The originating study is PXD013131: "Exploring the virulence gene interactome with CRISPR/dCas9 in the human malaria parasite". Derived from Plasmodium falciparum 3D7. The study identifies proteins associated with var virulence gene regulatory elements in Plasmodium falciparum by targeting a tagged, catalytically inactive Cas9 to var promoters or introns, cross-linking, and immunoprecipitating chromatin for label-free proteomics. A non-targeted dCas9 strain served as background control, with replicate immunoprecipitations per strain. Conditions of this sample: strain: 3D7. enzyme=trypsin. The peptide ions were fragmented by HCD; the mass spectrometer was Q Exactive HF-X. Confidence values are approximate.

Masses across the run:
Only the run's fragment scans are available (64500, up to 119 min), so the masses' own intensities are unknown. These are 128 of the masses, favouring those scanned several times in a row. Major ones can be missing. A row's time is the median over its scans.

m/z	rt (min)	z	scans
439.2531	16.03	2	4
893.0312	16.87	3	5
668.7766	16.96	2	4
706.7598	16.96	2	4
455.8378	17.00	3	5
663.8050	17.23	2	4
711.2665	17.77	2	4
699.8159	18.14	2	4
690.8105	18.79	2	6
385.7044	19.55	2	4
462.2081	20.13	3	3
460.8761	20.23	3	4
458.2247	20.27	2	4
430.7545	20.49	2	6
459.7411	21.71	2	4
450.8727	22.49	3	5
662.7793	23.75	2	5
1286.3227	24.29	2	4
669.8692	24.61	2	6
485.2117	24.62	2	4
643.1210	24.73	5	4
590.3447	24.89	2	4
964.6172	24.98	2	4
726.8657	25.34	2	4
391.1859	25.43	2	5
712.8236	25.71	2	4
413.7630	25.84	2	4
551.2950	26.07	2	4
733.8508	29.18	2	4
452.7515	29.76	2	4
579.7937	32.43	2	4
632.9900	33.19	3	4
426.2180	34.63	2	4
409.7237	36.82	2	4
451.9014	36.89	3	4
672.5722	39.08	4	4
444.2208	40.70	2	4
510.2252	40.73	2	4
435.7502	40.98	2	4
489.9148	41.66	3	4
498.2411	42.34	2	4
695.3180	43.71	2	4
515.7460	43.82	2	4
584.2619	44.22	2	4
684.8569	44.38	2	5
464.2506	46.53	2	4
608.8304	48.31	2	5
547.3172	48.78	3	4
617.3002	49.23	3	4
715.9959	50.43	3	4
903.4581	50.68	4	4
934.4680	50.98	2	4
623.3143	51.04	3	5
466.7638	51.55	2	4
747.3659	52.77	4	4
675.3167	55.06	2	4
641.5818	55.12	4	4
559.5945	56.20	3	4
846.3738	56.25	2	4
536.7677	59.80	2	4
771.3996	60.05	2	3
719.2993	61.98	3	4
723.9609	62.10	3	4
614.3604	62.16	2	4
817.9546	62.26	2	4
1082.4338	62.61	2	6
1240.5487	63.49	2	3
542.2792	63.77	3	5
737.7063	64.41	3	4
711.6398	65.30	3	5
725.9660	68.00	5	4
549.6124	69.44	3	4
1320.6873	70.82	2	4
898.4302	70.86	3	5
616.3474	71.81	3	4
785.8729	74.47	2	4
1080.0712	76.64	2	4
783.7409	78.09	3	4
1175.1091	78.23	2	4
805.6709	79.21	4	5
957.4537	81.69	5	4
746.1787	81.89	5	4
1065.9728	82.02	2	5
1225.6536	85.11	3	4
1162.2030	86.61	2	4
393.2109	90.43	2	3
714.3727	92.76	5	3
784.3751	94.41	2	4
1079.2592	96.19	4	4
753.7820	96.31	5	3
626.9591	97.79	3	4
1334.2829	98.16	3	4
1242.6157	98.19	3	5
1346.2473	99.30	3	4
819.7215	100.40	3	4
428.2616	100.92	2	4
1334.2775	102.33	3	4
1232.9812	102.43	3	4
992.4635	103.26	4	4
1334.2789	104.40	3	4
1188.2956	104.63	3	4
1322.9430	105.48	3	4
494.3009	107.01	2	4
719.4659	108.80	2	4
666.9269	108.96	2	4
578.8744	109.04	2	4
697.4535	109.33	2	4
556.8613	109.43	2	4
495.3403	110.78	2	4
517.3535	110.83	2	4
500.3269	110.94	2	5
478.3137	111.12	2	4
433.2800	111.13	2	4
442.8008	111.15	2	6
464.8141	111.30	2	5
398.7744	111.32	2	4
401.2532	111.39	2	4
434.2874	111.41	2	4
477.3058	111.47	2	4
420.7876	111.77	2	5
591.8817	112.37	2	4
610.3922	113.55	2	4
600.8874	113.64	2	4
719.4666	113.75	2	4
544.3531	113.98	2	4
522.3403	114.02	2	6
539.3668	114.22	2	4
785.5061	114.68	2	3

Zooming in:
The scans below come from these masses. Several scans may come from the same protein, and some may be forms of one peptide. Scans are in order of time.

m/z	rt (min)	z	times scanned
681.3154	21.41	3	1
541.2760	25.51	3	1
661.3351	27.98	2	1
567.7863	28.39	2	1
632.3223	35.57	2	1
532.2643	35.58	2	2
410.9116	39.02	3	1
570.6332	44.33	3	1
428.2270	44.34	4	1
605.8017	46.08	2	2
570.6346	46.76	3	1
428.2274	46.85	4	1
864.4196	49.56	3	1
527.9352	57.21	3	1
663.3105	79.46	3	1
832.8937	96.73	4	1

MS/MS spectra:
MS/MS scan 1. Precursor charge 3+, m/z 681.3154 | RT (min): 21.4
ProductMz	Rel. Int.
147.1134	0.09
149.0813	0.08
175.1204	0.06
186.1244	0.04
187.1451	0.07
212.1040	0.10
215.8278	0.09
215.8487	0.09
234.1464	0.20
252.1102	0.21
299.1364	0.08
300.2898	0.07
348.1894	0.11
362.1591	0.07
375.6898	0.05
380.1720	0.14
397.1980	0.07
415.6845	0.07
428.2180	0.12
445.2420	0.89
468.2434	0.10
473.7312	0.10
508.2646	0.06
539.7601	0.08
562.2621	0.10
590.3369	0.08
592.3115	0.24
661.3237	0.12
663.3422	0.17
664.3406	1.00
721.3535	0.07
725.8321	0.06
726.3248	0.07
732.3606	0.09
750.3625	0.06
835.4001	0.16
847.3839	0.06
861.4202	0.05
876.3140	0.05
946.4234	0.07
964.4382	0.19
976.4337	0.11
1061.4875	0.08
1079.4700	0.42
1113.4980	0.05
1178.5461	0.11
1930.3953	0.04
Ions assigned:
147.1134: y1 +K
234.1464: y2 +S
348.1894: y3 +N
445.2420: y4 +P
592.3115: y5 +F
721.3535: y6 +E
835.4001: y7 +N
964.4382: y8 +E
1079.4700: y9 +D
1178.5461: y10 +V
252.1102: b2 +HN
380.1720: b3 +Q
508.2646: b4 +K
750.3625: b6 +QN
375.6898: b6++
539.7601: b9++ +NVD
725.8321: b12++ +ENE
428.2180: y4-NH3
946.4234: y8-H2O
362.1591: b3-H2O
732.3606: b6-H2O
847.3839: b7-NH3
473.7312: b8-NH3++
1061.4875: b9-NH3
212.1040: PN internal
299.1364: PNS internal
Proposed peptide: HNQKQNNVDENEFPNSK [99%]

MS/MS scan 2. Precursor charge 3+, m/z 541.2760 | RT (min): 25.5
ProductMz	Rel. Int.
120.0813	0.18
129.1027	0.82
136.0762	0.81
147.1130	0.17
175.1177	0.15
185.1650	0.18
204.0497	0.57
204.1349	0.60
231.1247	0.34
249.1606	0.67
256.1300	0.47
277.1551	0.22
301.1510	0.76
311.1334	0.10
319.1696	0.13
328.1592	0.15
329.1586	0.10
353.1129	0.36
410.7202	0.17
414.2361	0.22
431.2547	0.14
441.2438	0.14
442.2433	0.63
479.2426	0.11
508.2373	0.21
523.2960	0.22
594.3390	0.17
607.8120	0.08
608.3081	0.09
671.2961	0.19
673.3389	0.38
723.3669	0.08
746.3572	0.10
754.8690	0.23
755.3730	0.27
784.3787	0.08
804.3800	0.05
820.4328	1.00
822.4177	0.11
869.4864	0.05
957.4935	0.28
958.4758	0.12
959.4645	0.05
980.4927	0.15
Ions assigned:
175.1177: y1 +R
319.1696: y3 +GS
594.3390: y5 +FK
723.3669: y6 +E
820.4328: y7 +P
410.7202: y7++
957.4935: y8 +H
479.2426: y8++
607.8120: y10++ +EK
673.3389: y11++ +M
754.8690: y12++ +Y
277.1551: b2 +IY
746.3572: y12-NH3++
784.3787: b6-H2O
249.1606: a2
120.0813: F immonium
136.0762: Y immonium
608.3081: y10++ M+1
755.3730: y12++ M+1
Proposed peptide: IYMEKHPEFKGSR [99%]

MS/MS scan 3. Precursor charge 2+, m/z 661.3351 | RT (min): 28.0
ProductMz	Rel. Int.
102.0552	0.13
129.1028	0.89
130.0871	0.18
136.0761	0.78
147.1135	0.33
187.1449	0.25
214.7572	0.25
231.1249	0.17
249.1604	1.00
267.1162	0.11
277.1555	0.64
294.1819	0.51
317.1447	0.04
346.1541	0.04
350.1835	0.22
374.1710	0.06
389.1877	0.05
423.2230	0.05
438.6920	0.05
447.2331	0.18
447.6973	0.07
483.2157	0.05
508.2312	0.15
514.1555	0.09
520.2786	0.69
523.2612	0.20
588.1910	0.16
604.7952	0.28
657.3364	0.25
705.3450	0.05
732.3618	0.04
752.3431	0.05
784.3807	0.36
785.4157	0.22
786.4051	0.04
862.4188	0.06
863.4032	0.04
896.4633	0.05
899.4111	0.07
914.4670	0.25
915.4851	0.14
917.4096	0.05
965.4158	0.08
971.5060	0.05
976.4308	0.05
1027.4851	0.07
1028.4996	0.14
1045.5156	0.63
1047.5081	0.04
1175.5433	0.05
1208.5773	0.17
Relative to scan 2, this peptide measures about 300.15 Da lighter. Shared peaks include scan 2's b2. Shifted by that mass, divided by the ion's charge: that scan's y5 to 294.1819 (y2 here), y6 to 423.2230 (y3 here), y7 to 520.2786 (y4 here), y8 to 657.3364 (y5 here), y11++ to 523.2612 (y8++ here).
Ions assigned:
147.1135: y1 +K
294.1819: y2 +F
423.2230: y3 +E
520.2786: y4 +P
657.3364: y5 +H
914.4670: y7 +EK
1045.5156: y8 +M
523.2612: y8++
1208.5773: y9 +Y
604.7952: y9++
277.1555: b2 +IY
1028.4996: b8
1175.5433: b9 +F
129.1028: y1-H2O
130.0871: y1-NH3
896.4633: y7-H2O
784.3807: b6-H2O
249.1604: a2
374.1710: PEF internal
389.1877: MEK internal
102.0552: E immonium
136.0761: Y immonium
Proposed peptide: IYMEKHPEFK [99%]

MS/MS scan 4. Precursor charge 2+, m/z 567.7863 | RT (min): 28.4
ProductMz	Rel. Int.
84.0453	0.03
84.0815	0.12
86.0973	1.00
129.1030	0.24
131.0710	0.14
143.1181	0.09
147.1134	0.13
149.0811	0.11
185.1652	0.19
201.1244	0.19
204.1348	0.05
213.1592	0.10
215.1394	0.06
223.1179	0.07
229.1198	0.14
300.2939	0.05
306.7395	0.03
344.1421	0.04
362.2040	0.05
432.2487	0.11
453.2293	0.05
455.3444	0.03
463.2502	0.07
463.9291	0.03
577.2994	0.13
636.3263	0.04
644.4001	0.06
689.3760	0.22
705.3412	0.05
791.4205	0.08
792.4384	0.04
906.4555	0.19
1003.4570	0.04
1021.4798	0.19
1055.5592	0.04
Ions assigned:
147.1134: y1 +K
362.2040: y3 +SQ
463.2502: y4 +T
577.2994: y5 +N
791.4205: y7 +TL
906.4555: y8 +D
1021.4798: y9 +D
229.1198: b2 +ID
344.1421: b3 +D
129.1030: y1-H2O
1003.4570: y9-H2O
201.1244: a2
215.1394: TL internal
84.0453: Q-NH3 immonium
84.0815: K-NH3 immonium
86.0973: L/I immonium
Proposed peptide: IDDTLNTSQK [99%]

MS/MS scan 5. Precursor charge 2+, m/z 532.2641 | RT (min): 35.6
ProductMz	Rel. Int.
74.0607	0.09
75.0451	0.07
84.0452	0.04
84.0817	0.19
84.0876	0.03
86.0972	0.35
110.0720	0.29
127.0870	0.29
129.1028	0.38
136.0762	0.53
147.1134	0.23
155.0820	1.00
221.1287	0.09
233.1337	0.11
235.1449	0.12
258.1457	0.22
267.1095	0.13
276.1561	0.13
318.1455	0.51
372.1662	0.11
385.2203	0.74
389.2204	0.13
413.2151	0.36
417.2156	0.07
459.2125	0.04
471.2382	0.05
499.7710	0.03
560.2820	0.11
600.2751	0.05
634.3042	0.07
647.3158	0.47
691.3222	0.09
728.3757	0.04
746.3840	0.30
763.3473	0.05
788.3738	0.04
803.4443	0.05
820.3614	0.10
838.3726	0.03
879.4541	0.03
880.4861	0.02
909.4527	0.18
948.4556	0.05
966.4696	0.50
Ions assigned:
147.1134: y1 +K
276.1561: y2 +E
413.2151: y3 +H
560.2820: y4 +F
647.3158: y5 +S
746.3840: y6 +V
909.4527: y7 +Y
966.4696: y8 +G
155.0820: b2 +PG
318.1455: b3 +Y
417.2156: b4 +V
788.3738: b7 +SFH
459.2125: b8++ +E
129.1028: y1-H2O
258.1457: y2-H2O
728.3757: y6-H2O
948.4556: y8-H2O
127.0870: a2
389.2204: a4
267.1095: HE internal
372.1662: SFH internal
471.2382: VSFH internal
84.0452: E-H2O immonium
84.0817: K-NH3 immonium
110.0720: H immonium
136.0762: Y immonium
Proposed peptide: PGYVSFHEK [99%]

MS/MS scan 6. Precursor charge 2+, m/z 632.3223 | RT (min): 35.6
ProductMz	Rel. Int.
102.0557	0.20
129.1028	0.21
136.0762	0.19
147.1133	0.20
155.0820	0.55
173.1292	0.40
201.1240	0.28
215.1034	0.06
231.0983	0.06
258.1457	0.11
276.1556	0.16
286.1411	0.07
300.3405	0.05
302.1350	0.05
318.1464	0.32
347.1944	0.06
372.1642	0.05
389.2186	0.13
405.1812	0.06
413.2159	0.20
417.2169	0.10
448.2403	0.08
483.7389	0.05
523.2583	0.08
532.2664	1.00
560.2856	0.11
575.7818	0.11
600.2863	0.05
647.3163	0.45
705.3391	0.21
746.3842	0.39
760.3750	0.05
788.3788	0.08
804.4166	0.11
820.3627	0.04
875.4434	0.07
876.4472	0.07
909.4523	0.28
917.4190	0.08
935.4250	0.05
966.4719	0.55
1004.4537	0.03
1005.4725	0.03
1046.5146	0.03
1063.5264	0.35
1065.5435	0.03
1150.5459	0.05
Compared with scan 5, the neutral mass is about 200.12 Da heavier. Shared peaks include scan 5's y1, y2, y3, y4, y5, y6, y7 and y8.
Ions assigned:
147.1133: y1 +K
276.1556: y2 +E
413.2159: y3 +H
560.2856: y4 +F
647.3163: y5 +S
746.3842: y6 +V
909.4523: y7 +Y
966.4719: y8 +G
483.7389: y8++
1063.5264: y9 +P
532.2664: y9++
1150.5459: y10 +S
575.7818: y10++
201.1240: b2 +IS
129.1028: y1-H2O
258.1457: y2-H2O
523.2583: y9-H2O++
173.1292: a2
155.0820: PG internal
318.1464: PGY internal
405.1812: SPGY internal
417.2169: PGYV internal
102.0557: E immonium
136.0762: Y immonium
Proposed peptide: ISPGYVSFHEK [99%]

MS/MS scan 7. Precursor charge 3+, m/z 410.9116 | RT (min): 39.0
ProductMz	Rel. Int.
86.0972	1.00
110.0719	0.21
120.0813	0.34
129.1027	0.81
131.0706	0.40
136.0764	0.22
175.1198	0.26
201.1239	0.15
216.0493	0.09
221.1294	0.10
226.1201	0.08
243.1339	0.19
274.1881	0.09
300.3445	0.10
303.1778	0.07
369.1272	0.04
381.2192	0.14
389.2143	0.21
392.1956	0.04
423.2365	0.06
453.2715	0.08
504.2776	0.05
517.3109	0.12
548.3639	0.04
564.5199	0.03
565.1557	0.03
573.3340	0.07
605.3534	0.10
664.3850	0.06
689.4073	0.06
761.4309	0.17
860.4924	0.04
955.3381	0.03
Ions assigned:
175.1198: y1 +R
389.2143: y3 +VD
517.3109: y4 +K
664.3850: y5 +F
761.4309: y6 +P
381.2192: y6++
860.4924: y7 +V
453.2715: b4-NH3
243.1339: IE internal
86.0972: L/I immonium
120.0813: F immonium
Proposed peptide: KIEVPFKVDR [99%]

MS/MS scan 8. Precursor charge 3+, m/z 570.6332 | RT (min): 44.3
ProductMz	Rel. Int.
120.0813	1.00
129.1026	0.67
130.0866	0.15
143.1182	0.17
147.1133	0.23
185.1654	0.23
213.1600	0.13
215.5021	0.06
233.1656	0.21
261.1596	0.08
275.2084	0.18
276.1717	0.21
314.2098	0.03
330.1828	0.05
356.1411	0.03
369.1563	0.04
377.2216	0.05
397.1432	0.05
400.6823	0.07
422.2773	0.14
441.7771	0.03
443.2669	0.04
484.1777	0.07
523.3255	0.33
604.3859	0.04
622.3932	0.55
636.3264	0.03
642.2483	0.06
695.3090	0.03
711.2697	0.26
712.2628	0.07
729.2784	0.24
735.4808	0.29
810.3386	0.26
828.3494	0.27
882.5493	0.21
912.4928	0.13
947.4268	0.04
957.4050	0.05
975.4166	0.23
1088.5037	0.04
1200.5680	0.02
Ions assigned:
147.1133: y1 +K
275.2084: y2 +K
422.2773: y3 +F
523.3255: y4 +T
622.3932: y5 +V
735.4808: y6 +I
882.5493: y7 +F
441.7771: y7++
397.1432: b4
484.1777: b5 +S
642.2483: b7 +TG
729.2784: b8 +S
828.3494: b9 +V
975.4166: b10 +F
1088.5037: b11 +I
129.1026: y1-H2O
130.0866: y1-NH3
604.3859: y5-H2O
711.2697: b8-H2O
356.1411: b8-H2O++
810.3386: b9-H2O
957.4050: b10-H2O
947.4268: a10
185.1654: IV-CO internal
213.1600: IV internal
233.1656: FI-CO internal
261.1596: FI internal
276.1717: FK internal
314.2098: IVT internal
377.2216: TFK internal
120.0813: F immonium
Proposed peptide: GSDHSTGSVFIVTFKK [99%]

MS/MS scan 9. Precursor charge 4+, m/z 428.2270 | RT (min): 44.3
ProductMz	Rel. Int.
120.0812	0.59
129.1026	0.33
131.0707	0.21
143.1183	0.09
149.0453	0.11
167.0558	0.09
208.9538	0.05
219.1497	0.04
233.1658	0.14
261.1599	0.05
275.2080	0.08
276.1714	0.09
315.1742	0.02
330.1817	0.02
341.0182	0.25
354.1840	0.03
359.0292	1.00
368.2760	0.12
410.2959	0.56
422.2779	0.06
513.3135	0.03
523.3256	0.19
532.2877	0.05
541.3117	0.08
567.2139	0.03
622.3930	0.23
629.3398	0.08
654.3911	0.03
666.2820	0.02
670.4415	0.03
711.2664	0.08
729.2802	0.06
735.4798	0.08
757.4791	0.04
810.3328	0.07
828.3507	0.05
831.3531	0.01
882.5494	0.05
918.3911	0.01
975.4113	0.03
The same neutral mass as scan 8, at another charge and at about the same time. Shared peaks include that scan's b9, b10, y2, y3, y4, y5, y6 and y7.
Ions assigned:
275.2080: y2 +KK
422.2779: y3 +F
523.3256: y4 +T
622.3930: y5 +V
735.4798: y6 +I
882.5494: y7 +F
729.2802: b8
828.3507: b9 +V
975.4113: b10 +F
129.1026: y1-H2O
567.2139: b6-H2O
711.2664: b8-H2O
810.3328: b9-H2O
120.0812: F immonium
Proposed peptide: GSDHSTGSVFIVTFKK [90%]

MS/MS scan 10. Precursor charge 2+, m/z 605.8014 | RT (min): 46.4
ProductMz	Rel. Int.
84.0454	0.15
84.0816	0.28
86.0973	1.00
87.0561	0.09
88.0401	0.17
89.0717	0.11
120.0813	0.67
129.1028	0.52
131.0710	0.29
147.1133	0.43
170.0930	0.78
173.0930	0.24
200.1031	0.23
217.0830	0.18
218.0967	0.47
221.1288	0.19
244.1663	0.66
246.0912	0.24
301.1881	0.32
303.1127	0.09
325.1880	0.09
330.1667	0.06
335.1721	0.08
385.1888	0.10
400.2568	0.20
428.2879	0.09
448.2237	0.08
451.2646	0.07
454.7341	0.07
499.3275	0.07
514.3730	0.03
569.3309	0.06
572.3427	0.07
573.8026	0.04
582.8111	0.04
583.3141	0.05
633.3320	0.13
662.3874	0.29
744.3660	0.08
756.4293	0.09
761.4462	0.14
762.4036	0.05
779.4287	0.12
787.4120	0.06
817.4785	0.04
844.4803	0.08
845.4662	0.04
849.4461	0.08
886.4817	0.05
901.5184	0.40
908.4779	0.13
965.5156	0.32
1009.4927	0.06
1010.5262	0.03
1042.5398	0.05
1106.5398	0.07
Ions assigned:
147.1133: y1 +K
244.1663: y2 +P
301.1881: y3 +G
400.2568: y4 +V
499.3275: y5 +V
662.3874: y6 +Y
965.5156: y9 +GM[Oxidation]V
246.0912: b2 +NM
303.1127: b3 +G
129.1028: y1-H2O
901.5184: y9-CH4SO
87.0561: a1
218.0967: a2
573.8026: precursor-CH4SO++
84.0816: K-NH3 immonium
Proposed peptide: NMGM[Oxidation]VYVVGPK [99%]

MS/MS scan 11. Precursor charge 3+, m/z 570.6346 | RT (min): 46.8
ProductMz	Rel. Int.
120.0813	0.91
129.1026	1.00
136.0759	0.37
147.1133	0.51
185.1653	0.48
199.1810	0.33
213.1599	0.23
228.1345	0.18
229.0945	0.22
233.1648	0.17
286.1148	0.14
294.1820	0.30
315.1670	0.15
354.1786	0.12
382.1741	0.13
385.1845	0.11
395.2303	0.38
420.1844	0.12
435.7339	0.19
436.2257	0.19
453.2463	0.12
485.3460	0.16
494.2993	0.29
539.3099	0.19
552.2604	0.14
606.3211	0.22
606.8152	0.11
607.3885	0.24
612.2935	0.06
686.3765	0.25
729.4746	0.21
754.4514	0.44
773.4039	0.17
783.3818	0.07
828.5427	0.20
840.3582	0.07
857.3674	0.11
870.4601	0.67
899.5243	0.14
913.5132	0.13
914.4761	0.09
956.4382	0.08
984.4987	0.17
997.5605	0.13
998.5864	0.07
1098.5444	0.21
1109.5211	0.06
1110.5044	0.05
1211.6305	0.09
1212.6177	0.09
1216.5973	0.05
Ions assigned:
147.1133: y1 +K
294.1820: y2 +F
395.2303: y3 +T
494.2993: y4 +V
607.3885: y5 +I
754.4514: y6 +F
956.4382: b10
552.2604: b11++ +F
1216.5973: b12 +I
129.1026: y1-H2O
840.3582: b9-NH3
420.1844: b9-H2O++
120.0813: F immonium
Proposed peptide: KGSDHSTGSVFIVTFK [99%]

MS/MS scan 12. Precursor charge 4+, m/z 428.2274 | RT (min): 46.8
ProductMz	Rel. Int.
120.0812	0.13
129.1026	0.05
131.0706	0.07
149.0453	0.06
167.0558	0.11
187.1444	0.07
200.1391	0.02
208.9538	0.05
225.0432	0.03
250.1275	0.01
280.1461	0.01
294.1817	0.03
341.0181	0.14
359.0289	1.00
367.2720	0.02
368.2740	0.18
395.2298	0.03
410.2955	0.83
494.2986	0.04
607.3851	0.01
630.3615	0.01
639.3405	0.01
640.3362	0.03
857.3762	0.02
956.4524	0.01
The same neutral mass as scan 11, at another charge and at about the same time. Recurring here: scan 11's b10, y2, y3, y4 and y5.
Ions assigned:
294.1817: y2 +FK
395.2298: y3 +T
494.2986: y4 +V
607.3851: y5 +I
857.3762: b9
956.4524: b10 +V
129.1026: y1-H2O
120.0812: F immonium
Proposed peptide: KGSDHSTGSVFIVTFK [90%]

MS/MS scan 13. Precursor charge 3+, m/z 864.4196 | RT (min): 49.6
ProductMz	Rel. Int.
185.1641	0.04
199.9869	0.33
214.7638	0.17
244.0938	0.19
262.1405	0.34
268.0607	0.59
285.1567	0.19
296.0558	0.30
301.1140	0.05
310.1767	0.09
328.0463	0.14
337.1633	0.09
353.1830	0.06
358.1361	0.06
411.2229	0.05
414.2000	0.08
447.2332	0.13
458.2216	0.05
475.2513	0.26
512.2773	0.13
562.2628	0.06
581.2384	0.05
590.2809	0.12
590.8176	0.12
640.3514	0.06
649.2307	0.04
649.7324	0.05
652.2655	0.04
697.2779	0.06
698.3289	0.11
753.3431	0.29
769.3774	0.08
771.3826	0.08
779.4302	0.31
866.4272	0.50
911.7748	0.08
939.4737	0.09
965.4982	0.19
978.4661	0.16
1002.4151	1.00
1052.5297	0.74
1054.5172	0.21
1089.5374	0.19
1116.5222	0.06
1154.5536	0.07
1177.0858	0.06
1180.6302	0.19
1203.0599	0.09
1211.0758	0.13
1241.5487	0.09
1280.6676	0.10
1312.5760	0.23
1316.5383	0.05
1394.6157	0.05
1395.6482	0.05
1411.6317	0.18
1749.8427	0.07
Ions assigned:
262.1405: y2 +DK
475.2513: y4 +NV
590.2809: y5 +D
753.3431: y6 +Y
866.4272: y7 +L
965.4982: y8 +V
1052.5297: y9 +S
1180.6302: y10 +K
590.8176: y10++
640.3514: y11++ +V
1749.8427: y15
939.4737: y16++ +K
1089.5374: y19++ +NGE
1211.0758: y21++ +NE
285.1567: b3 +AVN
414.2000: b4 +E
1312.5760: b12
1411.6317: b13 +V
458.2216: y4-NH3
697.2779: b7-NH3
1394.6157: b13-NH3
244.0938: NE internal
301.1140: ENG internal
358.1361: NEN internal
Proposed peptide: AVNENGEKPDEEVKSVLYDNVDK [99%]

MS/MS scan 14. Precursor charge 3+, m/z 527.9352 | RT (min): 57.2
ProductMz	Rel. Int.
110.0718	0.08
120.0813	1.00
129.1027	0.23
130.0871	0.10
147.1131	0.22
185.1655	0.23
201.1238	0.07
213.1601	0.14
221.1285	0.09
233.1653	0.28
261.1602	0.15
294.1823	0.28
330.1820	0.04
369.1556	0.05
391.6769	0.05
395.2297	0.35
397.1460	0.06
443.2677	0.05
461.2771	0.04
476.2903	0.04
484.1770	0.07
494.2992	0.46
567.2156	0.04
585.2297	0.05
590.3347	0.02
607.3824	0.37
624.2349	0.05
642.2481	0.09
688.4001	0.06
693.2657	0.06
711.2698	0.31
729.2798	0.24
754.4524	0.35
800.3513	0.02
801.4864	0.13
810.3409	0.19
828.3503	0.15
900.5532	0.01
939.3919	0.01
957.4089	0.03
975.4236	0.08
Against scan 8, this peptide measures about 128.09 Da lighter. Shared peaks include scan 8's b4, b5, b7, b8, b9, b10 and y1. Shifted by that mass: scan 8's y3 to 294.1823 (y2 here), y4 to 395.2297 (y3 here), y5 to 494.2992 (y4 here), y6 to 607.3824 (y5 here), y7 to 754.4524 (y6 here).
Ions assigned:
147.1131: y1 +K
294.1823: y2 +F
395.2297: y3 +T
494.2992: y4 +V
607.3824: y5 +I
754.4524: y6 +F
397.1460: b4
484.1770: b5 +S
585.2297: b6 +T
642.2481: b7 +G
729.2798: b8 +S
828.3503: b9 +V
975.4236: b10 +F
129.1027: y1-H2O
130.0871: y1-NH3
476.2903: y4-H2O
567.2156: b6-H2O
624.2349: b7-H2O
711.2698: b8-H2O
810.3409: b9-H2O
957.4089: b10-H2O
369.1556: a4
800.3513: a9
185.1655: IV-CO internal
201.1238: VT internal
213.1601: IV internal
233.1653: FI-CO internal
261.1602: FI internal
461.2771: FIVT internal
110.0718: H immonium
120.0813: F immonium
Proposed peptide: GSDHSTGSVFIVTFK [99%]

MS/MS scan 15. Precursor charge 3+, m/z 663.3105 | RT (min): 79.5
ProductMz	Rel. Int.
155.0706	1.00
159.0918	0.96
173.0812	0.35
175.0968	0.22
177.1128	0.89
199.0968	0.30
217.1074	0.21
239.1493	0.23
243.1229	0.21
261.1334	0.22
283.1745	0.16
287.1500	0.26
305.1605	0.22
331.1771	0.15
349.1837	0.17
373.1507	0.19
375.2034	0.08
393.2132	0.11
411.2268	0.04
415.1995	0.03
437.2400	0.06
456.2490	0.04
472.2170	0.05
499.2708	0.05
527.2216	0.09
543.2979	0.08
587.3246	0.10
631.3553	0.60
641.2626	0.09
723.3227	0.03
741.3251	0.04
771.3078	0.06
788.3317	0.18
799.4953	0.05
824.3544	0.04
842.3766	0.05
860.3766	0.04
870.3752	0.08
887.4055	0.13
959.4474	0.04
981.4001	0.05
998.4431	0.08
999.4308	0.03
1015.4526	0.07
Ions assigned:
527.2216: y4
641.2626: y5 +N
788.3317: y6 +F
887.4055: y7 +V
1015.4526: y8 +Q
373.1507: b3 +DAW
472.2170: b4 +V
860.3766: b8
771.3078: y6-NH3
870.3752: y7-NH3
998.4431: y8-NH3
842.3766: b8-H2O
375.2034: QVF internal
415.1995: WVE internal
159.0918: W immonium
Proposed peptide: DAWVETTGLQVFNHNEQ [99%]

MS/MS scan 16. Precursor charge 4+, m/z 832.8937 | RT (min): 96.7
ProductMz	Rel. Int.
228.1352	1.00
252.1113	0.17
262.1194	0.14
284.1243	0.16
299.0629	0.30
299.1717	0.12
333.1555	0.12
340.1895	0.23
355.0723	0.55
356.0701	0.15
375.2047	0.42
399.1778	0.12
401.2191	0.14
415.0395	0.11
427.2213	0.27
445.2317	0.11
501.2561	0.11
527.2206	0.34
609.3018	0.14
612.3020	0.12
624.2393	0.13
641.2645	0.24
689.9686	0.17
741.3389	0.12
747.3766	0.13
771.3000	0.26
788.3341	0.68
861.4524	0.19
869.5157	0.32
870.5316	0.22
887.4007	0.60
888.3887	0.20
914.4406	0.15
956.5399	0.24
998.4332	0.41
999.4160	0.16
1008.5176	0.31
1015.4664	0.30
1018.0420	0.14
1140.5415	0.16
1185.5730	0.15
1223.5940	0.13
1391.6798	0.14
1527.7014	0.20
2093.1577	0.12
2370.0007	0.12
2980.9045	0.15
Compared with scan 15, this peptide measures about 1340.64 Da heavier. Shared peaks include that scan's y4, y5, y6, y7 and y8.
Ions assigned:
527.2206: y4
641.2645: y5 +N
788.3341: y6 +F
887.4007: y7 +V
1015.4664: y8 +Q
1185.5730: y10 +GL
228.1352: b2 +LN
375.2047: b3 +F
609.3018: b5 +AY
1527.7014: b13
624.2393: y5-NH3
771.3000: y6-NH3
998.4332: y8-NH3
252.1113: NH internal
262.1194: NF internal
299.1717: GLQ internal
333.1555: NFA internal
399.1778: FNH internal
Proposed peptide: LNFAYDENVFKDAWVETTGLQVFNHNEQ [90%]

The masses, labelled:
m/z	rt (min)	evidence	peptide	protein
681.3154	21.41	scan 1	HNQKQNNVDENEFPNSK	ALBA4
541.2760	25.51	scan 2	IYMEKHPEFKGSR	ALBA4
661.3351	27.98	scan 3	IYMEKHPEFK	ALBA4
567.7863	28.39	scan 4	IDDTLNTSQK	Coatomer alpha subunit, putative (C6KSR5)
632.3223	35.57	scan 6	ISPGYVSFHEK	ALBA4
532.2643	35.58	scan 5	PGYVSFHEK	ALBA4
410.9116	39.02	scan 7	KIEVPFKVDR	Coatomer alpha subunit, putative (C6KSR5)
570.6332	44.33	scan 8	GSDHSTGSVFIVTFKK	ALBA4
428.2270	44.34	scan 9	GSDHSTGSVFIVTFKK	ALBA4
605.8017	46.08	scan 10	NMGM[Oxidation]VYVVGPK	ALBA4
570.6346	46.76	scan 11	KGSDHSTGSVFIVTFK	ALBA4
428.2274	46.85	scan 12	KGSDHSTGSVFIVTFK	ALBA4
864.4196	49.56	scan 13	AVNENGEKPDEEVKSVLYDNVDK	ALBA4
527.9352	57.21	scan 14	GSDHSTGSVFIVTFK	ALBA4
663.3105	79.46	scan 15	DAWVETTGLQVFNHNEQ	ALBA4
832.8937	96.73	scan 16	LNFAYDENVFKDAWVETTGLQVFNHNEQ	ALBA4

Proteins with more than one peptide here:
- Scans 1, 2, 3, 5, 6, 8, 9, 10, 11, 12, 13, 14, 15 and 16: 12 peptides of DNA/RNA-binding protein ALBA4 (ALBA4, A0A5K1K8Y8). These scans cover residues 7-23, 100-123, 185-207, 225-241, 250-260 and 345-372 of its 372 residues.
- Scans 4 and 7: 2 peptides of Coatomer alpha subunit, putative (PF3D7_0606700, C6KSR5). These scans cover residues 634-643 and 1025-1034 of its 1512 residues.